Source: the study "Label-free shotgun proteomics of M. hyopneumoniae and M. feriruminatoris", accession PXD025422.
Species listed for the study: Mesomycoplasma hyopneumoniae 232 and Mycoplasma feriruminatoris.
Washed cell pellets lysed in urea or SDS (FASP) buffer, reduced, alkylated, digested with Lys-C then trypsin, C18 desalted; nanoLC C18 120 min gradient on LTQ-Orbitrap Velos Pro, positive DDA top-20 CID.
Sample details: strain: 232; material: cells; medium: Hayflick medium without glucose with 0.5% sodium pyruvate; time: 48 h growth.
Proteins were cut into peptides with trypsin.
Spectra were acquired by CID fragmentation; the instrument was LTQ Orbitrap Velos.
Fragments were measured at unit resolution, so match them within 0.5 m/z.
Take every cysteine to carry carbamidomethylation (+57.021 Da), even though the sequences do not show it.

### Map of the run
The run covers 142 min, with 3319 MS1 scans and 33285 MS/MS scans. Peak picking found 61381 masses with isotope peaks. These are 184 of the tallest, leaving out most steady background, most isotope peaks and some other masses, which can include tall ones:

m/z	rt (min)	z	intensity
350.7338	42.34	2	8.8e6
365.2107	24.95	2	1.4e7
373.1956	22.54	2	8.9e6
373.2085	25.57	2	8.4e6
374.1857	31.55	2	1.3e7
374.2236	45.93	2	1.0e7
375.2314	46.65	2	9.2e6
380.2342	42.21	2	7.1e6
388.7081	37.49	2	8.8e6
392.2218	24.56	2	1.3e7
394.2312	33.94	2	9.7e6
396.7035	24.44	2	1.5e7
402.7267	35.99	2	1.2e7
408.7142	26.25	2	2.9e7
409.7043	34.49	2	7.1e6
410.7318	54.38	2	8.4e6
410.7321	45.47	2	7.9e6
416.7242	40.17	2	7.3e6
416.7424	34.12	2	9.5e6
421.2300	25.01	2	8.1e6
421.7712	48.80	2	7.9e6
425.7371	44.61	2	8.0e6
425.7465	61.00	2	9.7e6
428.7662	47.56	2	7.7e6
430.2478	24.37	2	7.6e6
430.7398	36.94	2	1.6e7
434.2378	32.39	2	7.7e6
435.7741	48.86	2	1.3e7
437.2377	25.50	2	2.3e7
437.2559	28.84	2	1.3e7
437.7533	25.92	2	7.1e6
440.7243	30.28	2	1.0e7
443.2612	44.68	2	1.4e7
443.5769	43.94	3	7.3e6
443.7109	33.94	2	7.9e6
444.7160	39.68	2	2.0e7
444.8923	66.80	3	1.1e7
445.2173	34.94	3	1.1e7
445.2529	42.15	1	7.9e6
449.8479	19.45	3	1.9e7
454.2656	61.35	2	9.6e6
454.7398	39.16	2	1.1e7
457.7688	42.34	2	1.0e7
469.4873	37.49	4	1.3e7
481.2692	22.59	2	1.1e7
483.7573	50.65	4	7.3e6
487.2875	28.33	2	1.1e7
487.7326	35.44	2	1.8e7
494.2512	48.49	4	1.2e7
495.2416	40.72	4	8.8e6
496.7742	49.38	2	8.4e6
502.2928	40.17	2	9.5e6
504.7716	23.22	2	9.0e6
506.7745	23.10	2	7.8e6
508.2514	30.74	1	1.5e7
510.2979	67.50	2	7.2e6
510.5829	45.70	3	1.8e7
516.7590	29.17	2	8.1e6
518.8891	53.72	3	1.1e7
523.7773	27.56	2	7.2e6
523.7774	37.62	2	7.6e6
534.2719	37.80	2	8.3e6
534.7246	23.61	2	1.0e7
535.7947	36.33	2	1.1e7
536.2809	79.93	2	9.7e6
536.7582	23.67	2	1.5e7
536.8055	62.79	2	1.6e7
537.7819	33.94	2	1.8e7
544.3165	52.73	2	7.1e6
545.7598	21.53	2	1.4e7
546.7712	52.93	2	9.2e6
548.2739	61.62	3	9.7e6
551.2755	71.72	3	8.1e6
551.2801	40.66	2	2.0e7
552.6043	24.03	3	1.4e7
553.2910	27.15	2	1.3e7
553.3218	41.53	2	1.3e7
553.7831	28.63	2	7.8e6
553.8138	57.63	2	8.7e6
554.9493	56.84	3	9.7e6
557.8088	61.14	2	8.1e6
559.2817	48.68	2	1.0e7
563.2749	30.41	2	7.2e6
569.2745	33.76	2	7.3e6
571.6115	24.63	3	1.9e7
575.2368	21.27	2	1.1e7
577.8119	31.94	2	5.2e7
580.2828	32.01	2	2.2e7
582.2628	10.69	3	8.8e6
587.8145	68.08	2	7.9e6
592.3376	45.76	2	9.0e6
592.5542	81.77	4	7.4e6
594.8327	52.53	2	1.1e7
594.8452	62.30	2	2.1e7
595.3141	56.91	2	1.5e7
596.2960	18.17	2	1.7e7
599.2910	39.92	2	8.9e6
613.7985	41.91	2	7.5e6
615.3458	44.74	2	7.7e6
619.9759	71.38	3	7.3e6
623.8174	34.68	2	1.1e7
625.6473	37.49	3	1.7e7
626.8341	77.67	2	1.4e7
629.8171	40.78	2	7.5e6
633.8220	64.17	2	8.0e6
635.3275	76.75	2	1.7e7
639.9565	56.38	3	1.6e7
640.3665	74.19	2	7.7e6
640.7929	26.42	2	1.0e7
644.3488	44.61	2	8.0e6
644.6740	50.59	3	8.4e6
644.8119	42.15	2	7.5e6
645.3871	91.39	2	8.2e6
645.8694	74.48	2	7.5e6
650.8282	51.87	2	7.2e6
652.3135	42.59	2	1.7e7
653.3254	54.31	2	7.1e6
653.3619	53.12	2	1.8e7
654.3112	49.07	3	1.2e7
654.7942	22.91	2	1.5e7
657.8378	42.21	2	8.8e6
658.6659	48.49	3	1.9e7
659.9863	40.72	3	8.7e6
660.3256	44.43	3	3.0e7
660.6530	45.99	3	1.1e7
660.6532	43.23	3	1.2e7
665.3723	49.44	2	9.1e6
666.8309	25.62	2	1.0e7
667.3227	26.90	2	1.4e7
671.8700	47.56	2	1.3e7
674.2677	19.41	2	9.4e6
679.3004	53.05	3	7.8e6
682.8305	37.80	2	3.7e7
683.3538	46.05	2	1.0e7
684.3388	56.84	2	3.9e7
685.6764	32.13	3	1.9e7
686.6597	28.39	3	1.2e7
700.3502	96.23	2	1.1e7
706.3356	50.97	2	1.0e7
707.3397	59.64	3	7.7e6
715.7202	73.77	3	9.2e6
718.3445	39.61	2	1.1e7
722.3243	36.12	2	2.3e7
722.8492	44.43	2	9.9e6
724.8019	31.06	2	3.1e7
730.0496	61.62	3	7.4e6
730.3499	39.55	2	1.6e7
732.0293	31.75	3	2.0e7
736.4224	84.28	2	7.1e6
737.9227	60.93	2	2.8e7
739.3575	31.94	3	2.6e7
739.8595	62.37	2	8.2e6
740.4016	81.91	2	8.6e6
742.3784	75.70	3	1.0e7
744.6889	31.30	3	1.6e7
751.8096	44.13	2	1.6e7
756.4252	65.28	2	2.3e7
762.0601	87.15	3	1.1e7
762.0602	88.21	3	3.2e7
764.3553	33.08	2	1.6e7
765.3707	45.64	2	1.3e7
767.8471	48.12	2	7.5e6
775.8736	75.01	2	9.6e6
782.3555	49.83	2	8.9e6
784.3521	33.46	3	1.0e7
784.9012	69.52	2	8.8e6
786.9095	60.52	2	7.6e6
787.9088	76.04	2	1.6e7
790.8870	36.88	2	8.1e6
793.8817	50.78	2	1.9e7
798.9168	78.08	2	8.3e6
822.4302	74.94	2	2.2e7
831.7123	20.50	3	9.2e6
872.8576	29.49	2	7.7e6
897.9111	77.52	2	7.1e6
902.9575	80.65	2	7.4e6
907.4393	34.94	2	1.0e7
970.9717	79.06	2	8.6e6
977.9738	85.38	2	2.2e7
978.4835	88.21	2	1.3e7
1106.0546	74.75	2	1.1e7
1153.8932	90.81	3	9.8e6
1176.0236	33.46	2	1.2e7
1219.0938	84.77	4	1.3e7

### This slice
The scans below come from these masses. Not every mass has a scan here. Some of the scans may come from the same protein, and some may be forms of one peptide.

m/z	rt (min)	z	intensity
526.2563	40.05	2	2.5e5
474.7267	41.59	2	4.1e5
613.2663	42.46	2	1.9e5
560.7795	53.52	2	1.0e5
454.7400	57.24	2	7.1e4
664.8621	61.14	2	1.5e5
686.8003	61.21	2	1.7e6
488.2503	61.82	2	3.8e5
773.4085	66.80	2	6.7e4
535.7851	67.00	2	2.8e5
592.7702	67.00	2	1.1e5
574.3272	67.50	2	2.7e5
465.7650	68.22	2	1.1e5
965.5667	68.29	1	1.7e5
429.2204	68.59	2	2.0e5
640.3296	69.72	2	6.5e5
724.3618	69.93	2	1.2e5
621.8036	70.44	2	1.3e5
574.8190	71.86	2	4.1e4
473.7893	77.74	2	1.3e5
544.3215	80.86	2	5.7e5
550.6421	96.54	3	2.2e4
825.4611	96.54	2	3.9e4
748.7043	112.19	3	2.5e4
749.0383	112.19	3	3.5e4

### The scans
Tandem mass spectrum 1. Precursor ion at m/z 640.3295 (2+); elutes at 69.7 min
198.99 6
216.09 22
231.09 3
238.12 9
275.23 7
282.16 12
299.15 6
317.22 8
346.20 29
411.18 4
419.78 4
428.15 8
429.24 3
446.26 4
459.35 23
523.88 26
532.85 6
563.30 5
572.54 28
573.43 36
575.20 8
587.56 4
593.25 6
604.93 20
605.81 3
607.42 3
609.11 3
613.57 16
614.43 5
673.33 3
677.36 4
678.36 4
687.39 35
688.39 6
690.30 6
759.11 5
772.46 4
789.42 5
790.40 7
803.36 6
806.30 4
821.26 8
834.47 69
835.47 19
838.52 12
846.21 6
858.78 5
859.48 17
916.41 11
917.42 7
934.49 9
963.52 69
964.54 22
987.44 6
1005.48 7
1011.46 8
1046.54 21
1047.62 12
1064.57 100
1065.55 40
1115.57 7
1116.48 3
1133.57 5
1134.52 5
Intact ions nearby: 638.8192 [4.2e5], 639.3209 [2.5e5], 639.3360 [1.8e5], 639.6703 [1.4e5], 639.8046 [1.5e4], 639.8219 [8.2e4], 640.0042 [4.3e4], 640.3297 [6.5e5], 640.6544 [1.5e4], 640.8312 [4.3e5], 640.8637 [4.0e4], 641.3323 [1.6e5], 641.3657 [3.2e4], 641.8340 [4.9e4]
Top hit: SQTEFDLLAQK 0.99
Fragment matches:
275.23  y2
346.20  y3
459.35  y4
572.54  y5
687.39  y6
834.47  y7
963.52  y8
1064.57  y9
532.85  y9++
216.09  b2
317.22  b3
446.26  b4
593.25  b5
821.26  b7
934.49  b8
1005.48  b9
1133.57  b10
1046.54  y9-H2O
523.88  y9-H2O++
198.99  b2-NH3
299.15  b3-H2O
428.15  b4-H2O
575.20  b5-H2O
690.30  b6-H2O
803.36  b7-H2O
916.41  b8-H2O
987.44  b9-H2O
1115.57  b10-H2O
688.39  y6 isotope
835.47  y7 isotope
964.54  y8 isotope
1047.62  y9-H2O isotope
1065.55  y9 isotope

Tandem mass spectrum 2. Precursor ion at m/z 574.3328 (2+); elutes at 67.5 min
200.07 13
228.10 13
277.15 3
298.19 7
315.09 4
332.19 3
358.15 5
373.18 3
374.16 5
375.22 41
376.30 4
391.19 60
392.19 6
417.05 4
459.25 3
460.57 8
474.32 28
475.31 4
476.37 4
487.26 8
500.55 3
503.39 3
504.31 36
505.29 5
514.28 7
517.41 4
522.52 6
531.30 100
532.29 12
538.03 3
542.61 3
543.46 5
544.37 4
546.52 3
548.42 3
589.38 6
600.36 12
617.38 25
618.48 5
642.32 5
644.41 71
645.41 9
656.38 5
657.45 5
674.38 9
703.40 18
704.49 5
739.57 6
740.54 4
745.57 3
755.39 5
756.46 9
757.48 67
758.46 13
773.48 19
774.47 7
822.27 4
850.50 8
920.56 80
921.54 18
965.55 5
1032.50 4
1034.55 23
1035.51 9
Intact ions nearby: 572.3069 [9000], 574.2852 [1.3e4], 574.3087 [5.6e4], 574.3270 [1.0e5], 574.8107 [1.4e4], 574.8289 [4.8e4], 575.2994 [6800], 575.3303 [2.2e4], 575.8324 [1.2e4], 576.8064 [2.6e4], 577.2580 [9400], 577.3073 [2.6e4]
Top hit: NLYLIGVNNK 0.90
Fragment matches:
375.22  y3
474.32  y4
531.30  y5
644.41  y6
757.48  y7
920.56  y8
517.41  y9++
228.10  b2
391.19  b3
504.31  b4
617.38  b5
674.38  b6
773.48  b7
358.15  y3-NH3
514.28  y5-NH3
373.18  b3-H2O
374.16  b3-NH3
487.26  b4-NH3
600.36  b5-NH3
656.38  b6-H2O
657.45  b6-NH3
755.39  b7-H2O
756.46  b7-NH3
200.07  a2
476.37  a4
589.38  a5
376.30  y3 isotope
392.19  b3 isotope
475.31  y4 isotope
505.29  b4 isotope
532.29  y5 isotope
618.48  b5 isotope
645.41  y6 isotope
758.46  y7 isotope
774.47  b7 isotope
921.54  y8 isotope

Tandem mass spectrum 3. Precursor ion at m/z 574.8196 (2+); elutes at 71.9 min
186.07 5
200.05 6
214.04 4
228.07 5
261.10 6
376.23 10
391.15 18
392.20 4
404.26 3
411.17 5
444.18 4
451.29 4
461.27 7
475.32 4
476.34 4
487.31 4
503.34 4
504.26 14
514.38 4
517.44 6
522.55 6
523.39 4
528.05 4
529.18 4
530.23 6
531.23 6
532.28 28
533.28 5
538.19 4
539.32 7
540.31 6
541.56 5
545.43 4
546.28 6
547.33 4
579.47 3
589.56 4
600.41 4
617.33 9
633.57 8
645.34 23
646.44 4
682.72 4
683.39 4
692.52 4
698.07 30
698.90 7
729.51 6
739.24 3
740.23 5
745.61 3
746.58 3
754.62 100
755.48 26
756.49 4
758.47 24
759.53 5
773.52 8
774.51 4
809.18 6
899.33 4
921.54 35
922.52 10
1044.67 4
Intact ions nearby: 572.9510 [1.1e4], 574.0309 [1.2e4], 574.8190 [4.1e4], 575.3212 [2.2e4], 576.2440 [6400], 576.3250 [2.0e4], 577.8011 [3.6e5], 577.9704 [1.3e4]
Relative to scan 2, this peptide measures about 0.97 Da heavier. Recurring here: scan 2's b2, b3, b4, b5 and b7.
Top hit: NLYLIGVN[Deamidated]NK 0.60 / NLYLIGVNN[Deamidated]K 0.40
Positional isomers that this scan does not fully resolve.
Fragment matches, assuming the first:
261.10  y2
376.23  y3
475.32  y4
532.28  y5
645.34  y6
758.47  y7
921.54  y8
461.27  y8++
228.07  b2
391.15  b3
504.26  b4
617.33  b5
773.52  b7
487.31  b4-NH3
600.41  b5-NH3
200.05  a2
392.20  b3 isotope
533.28  y5 isotope
759.53  y7 isotope
774.51  b7 isotope
922.52  y8 isotope

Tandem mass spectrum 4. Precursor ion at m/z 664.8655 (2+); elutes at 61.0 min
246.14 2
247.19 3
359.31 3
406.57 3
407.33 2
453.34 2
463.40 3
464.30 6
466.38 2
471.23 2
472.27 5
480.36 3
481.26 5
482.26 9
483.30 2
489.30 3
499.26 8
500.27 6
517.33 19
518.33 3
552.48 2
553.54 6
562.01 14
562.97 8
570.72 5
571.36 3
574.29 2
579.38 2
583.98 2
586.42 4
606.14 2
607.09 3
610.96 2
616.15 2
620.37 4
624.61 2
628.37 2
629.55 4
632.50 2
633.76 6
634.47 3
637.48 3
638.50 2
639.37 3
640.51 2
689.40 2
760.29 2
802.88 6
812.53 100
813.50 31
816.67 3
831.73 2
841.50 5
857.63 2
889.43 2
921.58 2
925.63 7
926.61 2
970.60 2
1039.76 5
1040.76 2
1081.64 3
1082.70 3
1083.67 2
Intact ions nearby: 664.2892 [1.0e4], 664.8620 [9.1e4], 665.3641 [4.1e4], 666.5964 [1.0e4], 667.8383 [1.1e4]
Top hit: TSTNLPENIIAR 0.99
Fragment matches:
246.14  y2
359.31  y3
472.27  y4
586.42  y5
812.53  y7
925.63  y8
463.40  y8++
1039.76  y9
517.33  b5
1083.67  b10
562.01  y10-H2O++
499.26  b5-H2O
489.30  a5
518.33  b5 isotope
813.50  y7 isotope
926.61  y8 isotope
1040.76  y9 isotope

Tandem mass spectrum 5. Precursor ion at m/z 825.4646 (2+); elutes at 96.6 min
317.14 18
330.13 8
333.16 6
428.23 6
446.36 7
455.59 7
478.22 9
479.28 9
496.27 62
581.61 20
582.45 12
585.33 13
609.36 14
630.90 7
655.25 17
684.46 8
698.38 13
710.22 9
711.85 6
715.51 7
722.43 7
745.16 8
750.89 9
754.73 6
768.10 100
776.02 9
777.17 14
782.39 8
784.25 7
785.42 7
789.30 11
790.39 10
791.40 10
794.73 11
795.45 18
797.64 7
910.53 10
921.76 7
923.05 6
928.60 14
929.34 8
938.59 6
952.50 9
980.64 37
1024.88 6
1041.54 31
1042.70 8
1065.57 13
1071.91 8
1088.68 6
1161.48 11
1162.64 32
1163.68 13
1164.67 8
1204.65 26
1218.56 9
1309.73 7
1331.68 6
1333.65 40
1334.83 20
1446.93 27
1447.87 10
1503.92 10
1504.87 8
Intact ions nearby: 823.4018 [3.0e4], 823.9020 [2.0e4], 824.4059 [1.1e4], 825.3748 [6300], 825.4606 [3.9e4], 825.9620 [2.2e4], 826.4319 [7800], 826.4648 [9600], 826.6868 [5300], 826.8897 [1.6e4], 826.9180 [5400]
Top hit: DRLTVIETLYELGK 0.90
Fragment matches:
317.14  y3
446.36  y4
609.36  y5
722.43  y6
952.50  y8
1065.57  y9
1164.67  y10
768.10  y13++
585.33  b5
698.38  b6
928.60  b8
1041.54  b9
1204.65  b10
1333.65  b11
1503.92  b13
428.23  y4-H2O
910.53  b8-H2O
1042.70  b9 isotope
1334.83  b11 isotope
1504.87  b13 isotope

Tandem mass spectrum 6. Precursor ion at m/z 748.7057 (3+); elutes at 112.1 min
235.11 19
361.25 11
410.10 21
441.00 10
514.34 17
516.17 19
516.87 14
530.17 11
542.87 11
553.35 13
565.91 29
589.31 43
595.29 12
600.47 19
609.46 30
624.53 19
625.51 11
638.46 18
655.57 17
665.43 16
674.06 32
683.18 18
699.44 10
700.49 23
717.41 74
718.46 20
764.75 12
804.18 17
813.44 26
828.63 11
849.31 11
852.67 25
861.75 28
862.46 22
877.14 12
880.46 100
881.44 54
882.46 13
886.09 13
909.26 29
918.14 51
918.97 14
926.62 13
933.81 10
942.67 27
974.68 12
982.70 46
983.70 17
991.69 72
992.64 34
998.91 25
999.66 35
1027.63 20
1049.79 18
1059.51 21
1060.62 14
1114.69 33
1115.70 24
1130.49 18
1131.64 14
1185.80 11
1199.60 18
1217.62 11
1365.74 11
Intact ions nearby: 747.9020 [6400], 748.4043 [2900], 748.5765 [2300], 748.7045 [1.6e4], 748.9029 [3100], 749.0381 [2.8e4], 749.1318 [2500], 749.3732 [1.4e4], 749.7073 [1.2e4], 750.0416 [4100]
Top hit: DFFLDGHQVASFYQDLLTK 0.99
Fragment matches:
361.25  y3
589.31  y5
717.41  y6
880.46  y7
1027.63  y8
514.34  y8++
1114.69  y9
804.18  y14++
861.75  y15++
918.14  y16++
991.69  y17++
410.10  b3
1059.51  b9
530.17  b9++
1130.49  b10
565.91  b10++
1217.62  b11
609.46  b11++
828.63  b14++
886.09  b15++
942.67  b16++
998.91  b17++
1049.79  b18++
699.44  y6-H2O
862.46  y7-H2O
982.70  y17-H2O++
600.47  b11-H2O++
674.06  b12-H2O++
235.11  a2
718.46  y6 isotope
881.44  y7 isotope
1060.62  b9 isotope
1115.70  y9 isotope
1131.64  b10 isotope

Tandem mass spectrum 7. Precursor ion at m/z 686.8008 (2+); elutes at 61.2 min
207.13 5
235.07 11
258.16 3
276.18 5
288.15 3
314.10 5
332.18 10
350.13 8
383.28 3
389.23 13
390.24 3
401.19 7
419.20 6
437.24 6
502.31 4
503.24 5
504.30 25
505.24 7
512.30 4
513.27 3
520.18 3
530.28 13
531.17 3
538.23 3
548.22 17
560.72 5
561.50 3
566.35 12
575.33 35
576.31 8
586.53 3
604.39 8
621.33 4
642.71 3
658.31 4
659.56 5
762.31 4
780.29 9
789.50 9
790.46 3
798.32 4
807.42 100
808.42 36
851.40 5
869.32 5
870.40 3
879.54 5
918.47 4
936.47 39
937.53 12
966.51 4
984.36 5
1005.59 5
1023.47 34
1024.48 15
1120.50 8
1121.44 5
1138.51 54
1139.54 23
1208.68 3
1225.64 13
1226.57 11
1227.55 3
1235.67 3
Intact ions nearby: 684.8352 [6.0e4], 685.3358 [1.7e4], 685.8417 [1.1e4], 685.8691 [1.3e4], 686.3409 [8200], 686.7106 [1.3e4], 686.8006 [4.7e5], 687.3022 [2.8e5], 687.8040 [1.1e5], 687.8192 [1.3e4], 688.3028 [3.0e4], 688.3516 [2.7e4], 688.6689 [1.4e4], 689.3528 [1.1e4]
Top hit: FSDSEMTADLEK 0.99
Fragment matches:
276.18  y2
389.23  y3
504.30  y4
575.33  y5
807.42  y7
936.47  y8
1023.47  y9
512.30  y9++
1138.51  y10
1225.64  y11
235.07  b2
350.13  b3
437.24  b4
566.35  b5
798.32  b7
869.32  b8
984.36  b9
258.16  y2-H2O
658.31  y6-H2O
789.50  y7-H2O
918.47  y8-H2O
1120.50  y10-H2O
332.18  b3-H2O
419.20  b4-H2O
548.22  b5-H2O
780.29  b7-H2O
851.40  b8-H2O
966.51  b9-H2O
207.13  a2
538.23  a5
390.24  y3 isotope
505.24  y4 isotope
576.31  y5 isotope
808.42  y7 isotope
937.53  y8 isotope
1024.48  y9 isotope
1139.54  y10 isotope

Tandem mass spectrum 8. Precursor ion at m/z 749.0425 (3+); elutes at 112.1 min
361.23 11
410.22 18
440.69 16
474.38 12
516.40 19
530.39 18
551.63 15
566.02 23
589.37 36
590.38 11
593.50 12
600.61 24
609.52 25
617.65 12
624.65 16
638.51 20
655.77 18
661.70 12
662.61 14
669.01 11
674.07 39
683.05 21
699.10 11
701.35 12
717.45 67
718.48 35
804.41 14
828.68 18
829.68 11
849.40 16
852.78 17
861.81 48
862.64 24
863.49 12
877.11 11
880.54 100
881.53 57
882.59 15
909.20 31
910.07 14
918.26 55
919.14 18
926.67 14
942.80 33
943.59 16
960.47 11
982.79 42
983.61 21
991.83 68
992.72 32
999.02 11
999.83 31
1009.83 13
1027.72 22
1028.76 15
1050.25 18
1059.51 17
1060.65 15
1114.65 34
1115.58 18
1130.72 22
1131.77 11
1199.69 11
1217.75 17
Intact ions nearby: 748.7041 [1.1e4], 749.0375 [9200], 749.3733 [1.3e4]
Top hit: DFFLDGHQVASFYQDLLTK isolated at M+1 0.95
Fragment matches:
361.23  y3
474.38  y4
589.37  y5
717.45  y6
880.54  y7
1027.72  y8
1114.65  y9
593.50  y10++
861.81  y15++
918.26  y16++
991.83  y17++
661.70  y17+++
410.22  b3
638.51  b5
960.47  b8
1059.51  b9
530.39  b9++
1130.72  b10
566.02  b10++
1217.75  b11
609.52  b11++
683.05  b12++
828.68  b14++
942.80  b16++
999.02  b17++
674.07  b12-H2O++
877.11  b15-H2O++
804.41  y14++ or a7
590.38  y5 isotope
718.48  y6 isotope
881.53  y7 isotope
1028.76  y8 isotope
1115.58  y9 isotope
1131.77  b10 isotope

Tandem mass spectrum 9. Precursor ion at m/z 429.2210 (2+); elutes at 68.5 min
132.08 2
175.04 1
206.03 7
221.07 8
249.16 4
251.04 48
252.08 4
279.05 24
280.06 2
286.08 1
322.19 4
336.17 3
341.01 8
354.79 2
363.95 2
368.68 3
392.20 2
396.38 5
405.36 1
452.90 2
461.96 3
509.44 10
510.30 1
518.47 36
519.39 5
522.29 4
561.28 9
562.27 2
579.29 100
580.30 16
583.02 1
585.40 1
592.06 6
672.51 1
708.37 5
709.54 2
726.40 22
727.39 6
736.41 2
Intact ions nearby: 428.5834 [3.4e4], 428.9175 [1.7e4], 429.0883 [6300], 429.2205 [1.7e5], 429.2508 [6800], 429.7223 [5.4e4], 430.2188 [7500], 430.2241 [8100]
Top hit: MFGTVFR 0.99
Fragment matches:
322.19  y2
522.29  y4
579.29  y5
726.40  y6
279.05  b2
336.17  b3
561.28  y5-H2O
708.37  y6-H2O
251.04  a2
580.30  y5 isotope
709.54  y6-H2O isotope
727.39  y6 isotope

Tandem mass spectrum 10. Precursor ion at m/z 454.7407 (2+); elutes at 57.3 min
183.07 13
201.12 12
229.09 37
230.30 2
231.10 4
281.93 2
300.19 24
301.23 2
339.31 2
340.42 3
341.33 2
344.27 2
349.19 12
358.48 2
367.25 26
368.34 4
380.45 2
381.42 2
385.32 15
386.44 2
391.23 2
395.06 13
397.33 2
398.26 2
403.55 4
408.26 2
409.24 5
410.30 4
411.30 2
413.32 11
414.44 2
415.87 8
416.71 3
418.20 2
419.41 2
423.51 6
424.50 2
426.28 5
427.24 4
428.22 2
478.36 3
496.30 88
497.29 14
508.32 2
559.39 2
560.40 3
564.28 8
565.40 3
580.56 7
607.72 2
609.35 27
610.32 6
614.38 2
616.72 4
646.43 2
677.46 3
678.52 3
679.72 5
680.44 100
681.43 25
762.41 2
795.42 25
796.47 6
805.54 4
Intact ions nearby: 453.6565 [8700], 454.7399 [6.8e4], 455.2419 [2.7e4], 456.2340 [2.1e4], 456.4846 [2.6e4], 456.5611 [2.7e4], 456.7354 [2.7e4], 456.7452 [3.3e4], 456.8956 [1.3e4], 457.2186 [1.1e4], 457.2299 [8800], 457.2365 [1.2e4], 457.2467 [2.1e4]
Top hit: LDAIFSDK 0.99
Fragment matches:
349.19  y3
496.30  y4
609.35  y5
680.44  y6
795.42  y7
229.09  b2
300.19  b3
413.32  b4
560.40  b5
762.41  b7
201.12  a2
385.32  a4
414.44  b4 isotope
497.29  y4 isotope
610.32  y5 isotope
681.43  y6 isotope
796.47  y7 isotope

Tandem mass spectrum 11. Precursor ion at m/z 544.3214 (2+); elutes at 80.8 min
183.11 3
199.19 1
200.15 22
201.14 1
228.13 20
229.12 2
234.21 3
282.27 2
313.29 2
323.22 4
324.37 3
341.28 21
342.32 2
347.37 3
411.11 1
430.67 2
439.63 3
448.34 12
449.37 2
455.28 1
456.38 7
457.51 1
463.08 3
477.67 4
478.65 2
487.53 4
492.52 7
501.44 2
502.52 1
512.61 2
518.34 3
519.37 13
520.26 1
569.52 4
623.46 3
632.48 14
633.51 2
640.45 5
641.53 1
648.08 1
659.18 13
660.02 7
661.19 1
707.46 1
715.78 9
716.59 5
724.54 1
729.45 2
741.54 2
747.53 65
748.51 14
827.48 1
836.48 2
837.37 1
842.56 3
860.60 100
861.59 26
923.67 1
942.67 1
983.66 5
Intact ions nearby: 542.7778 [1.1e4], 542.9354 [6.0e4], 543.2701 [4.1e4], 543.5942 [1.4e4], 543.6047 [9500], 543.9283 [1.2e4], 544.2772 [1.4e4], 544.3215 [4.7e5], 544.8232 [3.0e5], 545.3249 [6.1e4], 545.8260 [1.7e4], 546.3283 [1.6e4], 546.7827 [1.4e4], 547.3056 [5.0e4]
Top hit: NLLDLATISK 0.99
Fragment matches:
234.21  y2
347.37  y3
448.34  y4
519.37  y5
632.48  y6
747.53  y7
860.60  y8
487.53  y9++
228.13  b2
341.28  b3
456.38  b4
569.52  b5
640.45  b6
842.56  y8-H2O
323.22  b3-H2O
623.46  b6-NH3
200.15  a2
449.37  y4 isotope
457.51  b4 isotope
520.26  y5 isotope
633.51  y6 isotope
641.53  b6 isotope
748.51  y7 isotope
861.59  y8 isotope

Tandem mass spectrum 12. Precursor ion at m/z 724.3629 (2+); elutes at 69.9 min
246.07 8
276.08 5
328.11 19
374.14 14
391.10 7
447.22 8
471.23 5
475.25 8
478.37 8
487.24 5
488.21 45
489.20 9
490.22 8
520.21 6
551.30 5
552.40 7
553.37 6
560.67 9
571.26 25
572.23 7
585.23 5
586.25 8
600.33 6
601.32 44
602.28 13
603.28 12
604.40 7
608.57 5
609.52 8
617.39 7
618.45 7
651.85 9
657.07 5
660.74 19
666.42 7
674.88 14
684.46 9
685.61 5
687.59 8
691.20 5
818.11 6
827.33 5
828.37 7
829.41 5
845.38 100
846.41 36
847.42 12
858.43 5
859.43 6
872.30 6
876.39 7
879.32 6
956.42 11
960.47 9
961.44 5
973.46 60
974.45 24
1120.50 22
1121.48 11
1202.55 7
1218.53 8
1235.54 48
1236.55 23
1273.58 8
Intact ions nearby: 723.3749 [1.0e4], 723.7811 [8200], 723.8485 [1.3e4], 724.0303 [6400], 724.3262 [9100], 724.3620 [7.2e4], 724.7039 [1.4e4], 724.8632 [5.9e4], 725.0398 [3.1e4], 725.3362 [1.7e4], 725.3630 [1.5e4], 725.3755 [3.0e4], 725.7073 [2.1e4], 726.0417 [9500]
Top hit: VLDFQEDLNQAR 0.99
Fragment matches:
246.07  y2
374.14  y3
488.21  y4
601.32  y5
845.38  y7
973.46  y8
487.24  y8++
1120.50  y9
560.67  y9++
1235.54  y10
674.88  y11++
328.11  b3
475.25  b4
603.28  b5
960.47  b8
1202.55  b10
1273.58  b11
471.23  y4-NH3
827.33  y7-H2O
828.37  y7-NH3
956.42  y8-NH3
1218.53  y10-NH3
585.23  b5-H2O
586.25  b5-NH3
447.22  a4
489.20  y4 isotope
602.28  y5 isotope
846.41  y7 isotope
961.44  b8 isotope
974.45  y8 isotope
1121.48  y9 isotope
1236.55  y10 isotope

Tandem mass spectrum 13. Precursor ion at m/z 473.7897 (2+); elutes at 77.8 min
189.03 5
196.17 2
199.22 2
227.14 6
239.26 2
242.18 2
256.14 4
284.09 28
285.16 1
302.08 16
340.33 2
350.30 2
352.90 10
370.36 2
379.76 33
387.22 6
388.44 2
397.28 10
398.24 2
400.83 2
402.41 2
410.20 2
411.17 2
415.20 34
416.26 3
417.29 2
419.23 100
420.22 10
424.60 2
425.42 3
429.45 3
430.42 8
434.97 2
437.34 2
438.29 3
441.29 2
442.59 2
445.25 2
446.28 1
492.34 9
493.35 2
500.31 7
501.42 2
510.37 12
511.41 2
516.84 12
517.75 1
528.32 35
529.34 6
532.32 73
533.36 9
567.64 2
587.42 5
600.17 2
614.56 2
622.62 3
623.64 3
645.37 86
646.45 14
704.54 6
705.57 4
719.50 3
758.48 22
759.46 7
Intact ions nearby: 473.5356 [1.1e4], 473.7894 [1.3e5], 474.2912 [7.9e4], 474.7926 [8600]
Top hit: STILIPFR 0.99
Fragment matches:
419.23  y3
532.32  y4
645.37  y5
758.48  y6
379.76  y6++
189.03  b2
302.08  b3
415.20  b4
528.32  b5
284.09  b3-H2O
397.28  b4-H2O
510.37  b5-H2O
387.22  a4
500.31  a5
398.24  b4-H2O isotope
416.26  b4 isotope
420.22  y3 isotope
511.41  b5-H2O isotope
529.34  b5 isotope
533.36  y4 isotope
646.45  y5 isotope
759.46  y6 isotope

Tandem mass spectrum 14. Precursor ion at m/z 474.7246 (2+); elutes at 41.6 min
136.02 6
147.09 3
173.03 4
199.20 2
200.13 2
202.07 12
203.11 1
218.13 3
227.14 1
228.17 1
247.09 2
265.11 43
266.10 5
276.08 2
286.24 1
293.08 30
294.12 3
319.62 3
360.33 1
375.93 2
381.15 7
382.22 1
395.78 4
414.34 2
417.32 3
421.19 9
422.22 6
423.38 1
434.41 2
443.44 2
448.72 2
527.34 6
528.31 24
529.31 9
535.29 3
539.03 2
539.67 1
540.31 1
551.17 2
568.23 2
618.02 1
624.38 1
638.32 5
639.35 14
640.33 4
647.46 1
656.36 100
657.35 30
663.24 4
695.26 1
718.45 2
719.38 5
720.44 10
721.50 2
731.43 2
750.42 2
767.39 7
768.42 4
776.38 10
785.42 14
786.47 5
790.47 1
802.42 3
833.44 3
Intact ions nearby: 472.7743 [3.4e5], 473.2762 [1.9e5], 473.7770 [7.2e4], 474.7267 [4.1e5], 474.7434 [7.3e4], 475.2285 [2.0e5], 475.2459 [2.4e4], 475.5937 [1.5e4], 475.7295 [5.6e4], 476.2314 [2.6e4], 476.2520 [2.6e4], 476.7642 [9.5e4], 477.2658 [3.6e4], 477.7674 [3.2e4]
Top hit: YEQFYAK 0.99
Fragment matches:
147.09  y1
218.13  y2
381.15  y3
528.31  y4
656.36  y5
785.42  y6
293.08  b2
421.19  b3
568.23  b4
731.43  b5
802.42  b6
638.32  y5-H2O
639.35  y5-NH3
767.39  y6-H2O
551.17  b4-NH3
265.11  a2
382.22  y3 isotope
529.31  y4 isotope
640.33  y5-NH3 isotope
657.35  y5 isotope
786.47  y6 isotope

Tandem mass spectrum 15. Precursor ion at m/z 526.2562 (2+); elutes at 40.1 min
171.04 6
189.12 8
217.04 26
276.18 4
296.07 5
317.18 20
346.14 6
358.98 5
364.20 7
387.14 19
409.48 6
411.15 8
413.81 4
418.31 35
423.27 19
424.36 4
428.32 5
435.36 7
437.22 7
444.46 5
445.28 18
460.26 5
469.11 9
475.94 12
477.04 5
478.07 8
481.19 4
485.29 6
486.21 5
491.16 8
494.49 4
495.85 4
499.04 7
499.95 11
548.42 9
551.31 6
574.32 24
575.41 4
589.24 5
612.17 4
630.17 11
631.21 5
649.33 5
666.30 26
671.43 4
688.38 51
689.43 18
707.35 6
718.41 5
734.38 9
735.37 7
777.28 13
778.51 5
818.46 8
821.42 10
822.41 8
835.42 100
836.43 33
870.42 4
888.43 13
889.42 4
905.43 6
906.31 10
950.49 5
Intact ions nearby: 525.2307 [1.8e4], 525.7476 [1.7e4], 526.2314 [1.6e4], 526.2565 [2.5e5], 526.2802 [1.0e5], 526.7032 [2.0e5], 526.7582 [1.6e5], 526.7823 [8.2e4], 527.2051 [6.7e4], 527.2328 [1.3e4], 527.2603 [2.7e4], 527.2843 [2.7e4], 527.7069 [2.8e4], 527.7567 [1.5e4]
Top hit: TDFNEQGLK 0.99
Fragment matches:
317.18  y3
445.28  y4
574.32  y5
688.38  y6
835.42  y7
418.31  y7++
950.49  y8
475.94  y8++
217.04  b2
364.20  b3
478.07  b4
905.43  b8
428.32  y4-NH3
671.43  y6-NH3
818.46  y7-NH3
346.14  b3-H2O
460.26  b4-H2O
589.24  b5-H2O
888.43  b8-NH3
189.12  a2
575.41  y5 isotope
689.43  y6 isotope
836.43  y7 isotope
889.42  b8-NH3 isotope

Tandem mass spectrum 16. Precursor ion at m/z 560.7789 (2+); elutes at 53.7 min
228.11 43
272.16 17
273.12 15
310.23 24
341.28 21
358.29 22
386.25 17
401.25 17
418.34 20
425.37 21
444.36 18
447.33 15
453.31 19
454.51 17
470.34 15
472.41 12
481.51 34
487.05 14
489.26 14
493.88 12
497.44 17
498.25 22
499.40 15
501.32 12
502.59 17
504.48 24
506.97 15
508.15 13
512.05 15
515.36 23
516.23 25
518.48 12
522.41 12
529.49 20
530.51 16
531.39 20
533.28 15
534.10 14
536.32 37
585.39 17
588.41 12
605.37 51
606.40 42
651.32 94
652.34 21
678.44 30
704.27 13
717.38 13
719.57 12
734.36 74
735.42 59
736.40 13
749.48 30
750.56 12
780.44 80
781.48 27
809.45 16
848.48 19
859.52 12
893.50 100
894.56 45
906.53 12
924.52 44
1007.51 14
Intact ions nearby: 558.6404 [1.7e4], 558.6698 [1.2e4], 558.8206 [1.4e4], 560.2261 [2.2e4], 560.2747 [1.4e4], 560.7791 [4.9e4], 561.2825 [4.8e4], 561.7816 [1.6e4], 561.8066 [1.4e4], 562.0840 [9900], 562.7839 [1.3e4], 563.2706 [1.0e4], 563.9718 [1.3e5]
Top hit: INLEDPEYK 0.90
Fragment matches:
310.23  y2
536.32  y4
651.32  y5
780.44  y6
893.50  y7
447.33  y7++
1007.51  y8
504.48  y8++
228.11  b2
341.28  b3
470.34  b4
585.39  b5
453.31  b4-NH3
652.34  y5 isotope
781.48  y6 isotope
894.56  y7 isotope

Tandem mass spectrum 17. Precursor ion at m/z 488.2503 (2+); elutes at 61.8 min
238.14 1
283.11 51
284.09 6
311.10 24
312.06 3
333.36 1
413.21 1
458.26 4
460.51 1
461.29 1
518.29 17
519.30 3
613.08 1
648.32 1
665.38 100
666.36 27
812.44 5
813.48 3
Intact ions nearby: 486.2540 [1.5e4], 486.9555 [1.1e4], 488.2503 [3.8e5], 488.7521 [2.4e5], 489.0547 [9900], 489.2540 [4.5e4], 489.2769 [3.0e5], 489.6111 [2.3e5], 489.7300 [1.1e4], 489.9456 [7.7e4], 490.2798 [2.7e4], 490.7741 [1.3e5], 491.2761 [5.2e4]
Top hit: YFFGNTVK 0.99
Fragment matches:
518.29  y5
665.38  y6
311.10  b2
458.26  b3
283.11  a2
519.30  y5 isotope
666.36  y6 isotope

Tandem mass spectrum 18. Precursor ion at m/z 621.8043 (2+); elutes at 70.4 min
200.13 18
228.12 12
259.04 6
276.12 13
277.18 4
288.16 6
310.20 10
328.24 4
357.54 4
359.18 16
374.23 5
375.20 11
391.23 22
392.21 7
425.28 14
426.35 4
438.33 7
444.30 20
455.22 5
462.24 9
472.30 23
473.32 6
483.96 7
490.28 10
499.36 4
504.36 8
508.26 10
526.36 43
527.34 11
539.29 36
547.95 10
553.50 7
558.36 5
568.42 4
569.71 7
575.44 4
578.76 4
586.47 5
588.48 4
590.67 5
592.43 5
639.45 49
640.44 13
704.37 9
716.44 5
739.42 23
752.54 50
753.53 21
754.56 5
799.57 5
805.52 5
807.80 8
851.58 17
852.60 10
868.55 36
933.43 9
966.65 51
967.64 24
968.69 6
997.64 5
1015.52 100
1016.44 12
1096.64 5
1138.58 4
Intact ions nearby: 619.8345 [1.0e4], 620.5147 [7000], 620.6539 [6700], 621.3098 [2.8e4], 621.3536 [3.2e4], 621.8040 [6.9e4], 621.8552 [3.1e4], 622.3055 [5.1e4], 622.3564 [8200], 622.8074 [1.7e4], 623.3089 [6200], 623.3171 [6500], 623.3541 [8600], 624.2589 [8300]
Top hit: NIFEEATQYK 0.95
Fragment matches:
310.20  y2
438.33  y3
539.29  y4
739.42  y6
868.55  y7
1015.52  y8
508.26  y8++
228.12  b2
375.20  b3
504.36  b4
704.37  b6
805.52  b7
933.43  b8
1096.64  b9
592.43  y5-H2O
997.64  y8-H2O
200.13  a2
1016.44  y8 isotope

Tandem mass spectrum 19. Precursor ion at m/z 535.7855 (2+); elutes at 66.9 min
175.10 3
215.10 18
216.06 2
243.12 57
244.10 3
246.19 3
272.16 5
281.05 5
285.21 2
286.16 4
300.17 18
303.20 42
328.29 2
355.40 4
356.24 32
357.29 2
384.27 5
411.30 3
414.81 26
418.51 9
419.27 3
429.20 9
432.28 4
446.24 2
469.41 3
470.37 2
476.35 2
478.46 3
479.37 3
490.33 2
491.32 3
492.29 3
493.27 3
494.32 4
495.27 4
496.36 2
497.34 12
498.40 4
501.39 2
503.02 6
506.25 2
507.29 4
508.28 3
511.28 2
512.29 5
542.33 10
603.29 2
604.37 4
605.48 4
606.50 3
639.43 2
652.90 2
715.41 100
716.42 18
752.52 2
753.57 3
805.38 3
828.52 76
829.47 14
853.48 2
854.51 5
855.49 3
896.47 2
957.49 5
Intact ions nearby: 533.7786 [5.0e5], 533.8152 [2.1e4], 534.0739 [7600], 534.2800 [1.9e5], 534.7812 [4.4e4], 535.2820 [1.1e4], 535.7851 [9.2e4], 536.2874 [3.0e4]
Top hit: IEIWPEQR 0.99
Fragment matches:
175.10  y1
303.20  y2
432.28  y3
715.41  y5
828.52  y6
414.81  y6++
957.49  y7
243.12  b2
356.24  b3
542.33  b4
639.43  b5
896.47  b7
285.21  y2-H2O
286.16  y2-NH3
511.28  y4-H2O
512.29  y4-NH3
215.10  a2
328.29  a3
357.29  b3 isotope
716.42  y5 isotope
829.47  y6 isotope

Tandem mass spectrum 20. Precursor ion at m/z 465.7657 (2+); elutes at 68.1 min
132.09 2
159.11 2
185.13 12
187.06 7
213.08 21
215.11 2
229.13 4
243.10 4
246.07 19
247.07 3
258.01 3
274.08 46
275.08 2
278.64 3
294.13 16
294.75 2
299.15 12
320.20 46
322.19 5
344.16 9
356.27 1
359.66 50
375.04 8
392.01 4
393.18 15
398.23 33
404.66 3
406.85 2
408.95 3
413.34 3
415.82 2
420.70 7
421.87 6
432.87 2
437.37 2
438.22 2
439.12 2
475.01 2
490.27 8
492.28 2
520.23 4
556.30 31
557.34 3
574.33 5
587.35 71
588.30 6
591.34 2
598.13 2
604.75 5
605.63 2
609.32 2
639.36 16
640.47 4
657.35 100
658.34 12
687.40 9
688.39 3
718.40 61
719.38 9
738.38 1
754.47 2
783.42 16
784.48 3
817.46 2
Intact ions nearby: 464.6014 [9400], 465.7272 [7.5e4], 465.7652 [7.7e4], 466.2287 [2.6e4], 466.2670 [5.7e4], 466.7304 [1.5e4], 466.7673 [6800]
Top hit: IVMPPAFR 0.99
Fragment matches:
322.19  y2
393.18  y3
490.27  y4
246.07  y4++
587.35  y5
294.13  y5++
718.40  y6
359.66  y6++
817.46  y7
213.08  b2
344.16  b3
609.32  b6
520.23  b5-H2O
185.13  a2
588.30  y5 isotope
719.38  y6 isotope

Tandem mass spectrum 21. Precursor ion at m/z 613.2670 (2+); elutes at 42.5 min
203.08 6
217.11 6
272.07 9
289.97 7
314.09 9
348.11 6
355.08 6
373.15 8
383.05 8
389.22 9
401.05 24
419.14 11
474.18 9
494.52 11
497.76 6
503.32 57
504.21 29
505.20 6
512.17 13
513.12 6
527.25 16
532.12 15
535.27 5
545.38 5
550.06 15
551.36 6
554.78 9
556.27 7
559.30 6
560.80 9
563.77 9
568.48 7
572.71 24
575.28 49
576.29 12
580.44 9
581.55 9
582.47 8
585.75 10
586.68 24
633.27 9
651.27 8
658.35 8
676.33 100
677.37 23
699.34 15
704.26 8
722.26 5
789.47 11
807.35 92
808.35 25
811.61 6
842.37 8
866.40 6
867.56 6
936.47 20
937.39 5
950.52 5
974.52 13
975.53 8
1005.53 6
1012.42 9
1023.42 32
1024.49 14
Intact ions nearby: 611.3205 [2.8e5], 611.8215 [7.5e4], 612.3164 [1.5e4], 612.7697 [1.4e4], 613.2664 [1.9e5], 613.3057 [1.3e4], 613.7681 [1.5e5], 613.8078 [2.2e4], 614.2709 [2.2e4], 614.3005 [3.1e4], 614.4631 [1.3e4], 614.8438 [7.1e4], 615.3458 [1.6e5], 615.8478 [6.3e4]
Against scan 7, this peptide measures about 147.07 Da lighter. Recurring here: that scan's y3, y4, y5, y7, y8, y9 and y9++. Shifted by that mass: scan 7's b3 to 203.08 (b2 here), b4 to 289.97 (b3 here), b5 to 419.14 (b4 here), b7 to 651.27 (b6 here), b8 to 722.26 (b7 here).
Top hit: SDSEMTADLEK 0.99
Fragment matches:
389.22  y3
504.21  y4
575.28  y5
676.33  y6
807.35  y7
936.47  y8
1023.42  y9
512.17  y9++
203.08  b2
289.97  b3
419.14  b4
550.06  b5
651.27  b6
722.26  b7
658.35  y6-H2O
1005.53  y9-H2O
503.32  y9-H2O++
272.07  b3-H2O
401.05  b4-H2O
532.12  b5-H2O
633.27  b6-H2O
704.26  b7-H2O
505.20  y4 isotope
576.29  y5 isotope
677.37  y6 isotope
808.35  y7 isotope
937.39  y8 isotope
1024.49  y9 isotope

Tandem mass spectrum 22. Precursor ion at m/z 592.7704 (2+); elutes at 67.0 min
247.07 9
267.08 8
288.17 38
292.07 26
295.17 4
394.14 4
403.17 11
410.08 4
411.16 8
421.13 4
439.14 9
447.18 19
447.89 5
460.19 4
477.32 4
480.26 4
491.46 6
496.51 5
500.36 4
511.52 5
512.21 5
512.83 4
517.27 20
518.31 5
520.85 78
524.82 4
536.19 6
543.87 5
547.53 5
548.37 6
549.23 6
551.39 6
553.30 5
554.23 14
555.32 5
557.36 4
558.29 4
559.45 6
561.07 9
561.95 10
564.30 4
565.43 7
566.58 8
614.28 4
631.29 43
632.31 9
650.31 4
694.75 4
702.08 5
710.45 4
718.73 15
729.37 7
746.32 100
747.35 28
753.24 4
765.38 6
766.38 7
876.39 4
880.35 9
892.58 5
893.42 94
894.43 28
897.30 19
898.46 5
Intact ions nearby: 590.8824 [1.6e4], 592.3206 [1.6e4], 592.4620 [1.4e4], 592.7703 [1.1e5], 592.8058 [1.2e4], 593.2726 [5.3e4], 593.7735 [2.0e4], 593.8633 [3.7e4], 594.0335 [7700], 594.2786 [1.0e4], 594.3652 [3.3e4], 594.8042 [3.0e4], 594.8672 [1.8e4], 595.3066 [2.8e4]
Top hit: SGFFDNNDLR 0.99
Fragment matches:
288.17  y2
403.17  y3
517.27  y4
631.29  y5
746.32  y6
893.42  y7
447.18  y7++
520.85  y8++
292.07  b3
439.14  b4
554.23  b5
897.30  b8
614.28  y5-NH3
729.37  y6-NH3
876.39  y7-NH3
421.13  b4-H2O
536.19  b5-H2O
650.31  b6-H2O
880.35  b8-NH3
411.16  a4
518.31  y4 isotope
555.32  b5 isotope
632.31  y5 isotope
747.35  y6 isotope
894.43  y7 isotope
898.46  b8 isotope

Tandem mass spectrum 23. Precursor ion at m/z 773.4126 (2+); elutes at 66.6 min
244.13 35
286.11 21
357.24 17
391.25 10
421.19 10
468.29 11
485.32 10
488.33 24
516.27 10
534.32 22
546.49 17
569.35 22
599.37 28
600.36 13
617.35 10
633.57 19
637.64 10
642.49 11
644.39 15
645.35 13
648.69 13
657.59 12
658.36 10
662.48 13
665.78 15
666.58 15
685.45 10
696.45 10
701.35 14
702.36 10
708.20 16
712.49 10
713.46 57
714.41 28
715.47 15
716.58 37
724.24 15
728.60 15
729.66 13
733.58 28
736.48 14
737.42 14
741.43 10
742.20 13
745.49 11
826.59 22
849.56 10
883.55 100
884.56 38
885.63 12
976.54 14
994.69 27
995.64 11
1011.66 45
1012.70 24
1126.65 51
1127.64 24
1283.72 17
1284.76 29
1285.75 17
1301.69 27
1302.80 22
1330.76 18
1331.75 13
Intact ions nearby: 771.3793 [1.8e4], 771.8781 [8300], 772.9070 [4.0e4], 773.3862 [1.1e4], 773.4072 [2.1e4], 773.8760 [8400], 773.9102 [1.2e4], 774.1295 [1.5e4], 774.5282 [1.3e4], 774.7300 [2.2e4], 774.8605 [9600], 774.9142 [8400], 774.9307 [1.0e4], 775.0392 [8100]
Top hit: LTGFDQGLNNQLPK isolated at M+1 0.99
Fragment matches:
357.24  y3
485.32  y4
599.37  y5
713.46  y6
826.59  y7
883.55  y8
1011.66  y9
1126.65  y10
637.64  y11++
1330.76  y12
716.58  y13++
534.32  b5
662.48  b6
1301.69  b12
468.29  y4-NH3
696.45  y6-NH3
516.27  b5-H2O
644.39  b6-H2O
701.35  b7-H2O
1283.72  b12-H2O
1284.76  b12-NH3
391.25  a4
244.13  y2 or a3
600.36  y5 isotope
714.41  y6 isotope
884.56  y8 isotope
1012.70  y9 isotope
1127.64  y10 isotope
1285.75  b12-NH3 isotope
1302.80  b12 isotope
1331.75  y12 isotope

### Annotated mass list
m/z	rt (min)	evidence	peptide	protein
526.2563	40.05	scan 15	TDFNEQGLK	mhp271
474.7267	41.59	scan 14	YEQFYAK	mraZ
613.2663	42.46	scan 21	SDSEMTADLEK	mraZ
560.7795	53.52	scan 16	INLEDPEYK	mhp271
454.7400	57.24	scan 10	LDAIFSDK	mhp271
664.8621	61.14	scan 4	TSTNLPENIIAR	mhp271
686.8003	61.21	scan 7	FSDSEMTADLEK	mraZ
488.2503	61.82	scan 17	YFFGNTVK	mraZ
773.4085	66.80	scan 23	LTGFDQGLNNQLPK isolated at M+1	mhp271
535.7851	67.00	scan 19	IEIWPEQR	mraZ
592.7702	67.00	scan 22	SGFFDNNDLR	mhp271
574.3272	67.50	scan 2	NLYLIGVNNK	mraZ
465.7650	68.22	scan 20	IVMPPAFR	mraZ
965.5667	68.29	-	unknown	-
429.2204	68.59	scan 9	MFGTVFR	mraZ
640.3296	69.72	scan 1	SQTEFDLLAQK	mraZ
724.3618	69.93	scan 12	VLDFQEDLNQAR	mhp271
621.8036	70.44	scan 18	NIFEEATQYK	mhp271
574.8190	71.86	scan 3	NLYLIGVN[Deamidated]NK (site uncertain)	mraZ
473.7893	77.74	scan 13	STILIPFR	mhp271
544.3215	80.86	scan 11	NLLDLATISK	mraZ
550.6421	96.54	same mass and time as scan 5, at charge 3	DRLTVIETLYELGK	mhp271
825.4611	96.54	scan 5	DRLTVIETLYELGK	mhp271
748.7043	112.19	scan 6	DFFLDGHQVASFYQDLLTK	mhp271
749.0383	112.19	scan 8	DFFLDGHQVASFYQDLLTK isolated at M+1	mhp271

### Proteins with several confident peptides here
- Scans 1, 2, 3, 7, 9, 11, 14, 17, 19, 20 and 21: 10 peptides of Transcriptional regulator MraZ (mraZ, Q600Q0, Mesomycoplasma hyopneumoniae). These scans cover residues 1-7, 15-22, 43-53, 70-77 and 91-137 of its 146 residues.
- Scans 4, 5, 6, 8, 10, 12, 13, 15, 16, 18, 22 and 23: 11 peptides of P97 cilium adhesin paralog (mhp271, Q601D1, Mesomycoplasma hyopneumoniae). These scans cover residues 105-113, 219-230, 348-356, 368-377, 400-407, 430-437, 447-458, 465-478, 589-621 and 642-651 of its 1052 residues.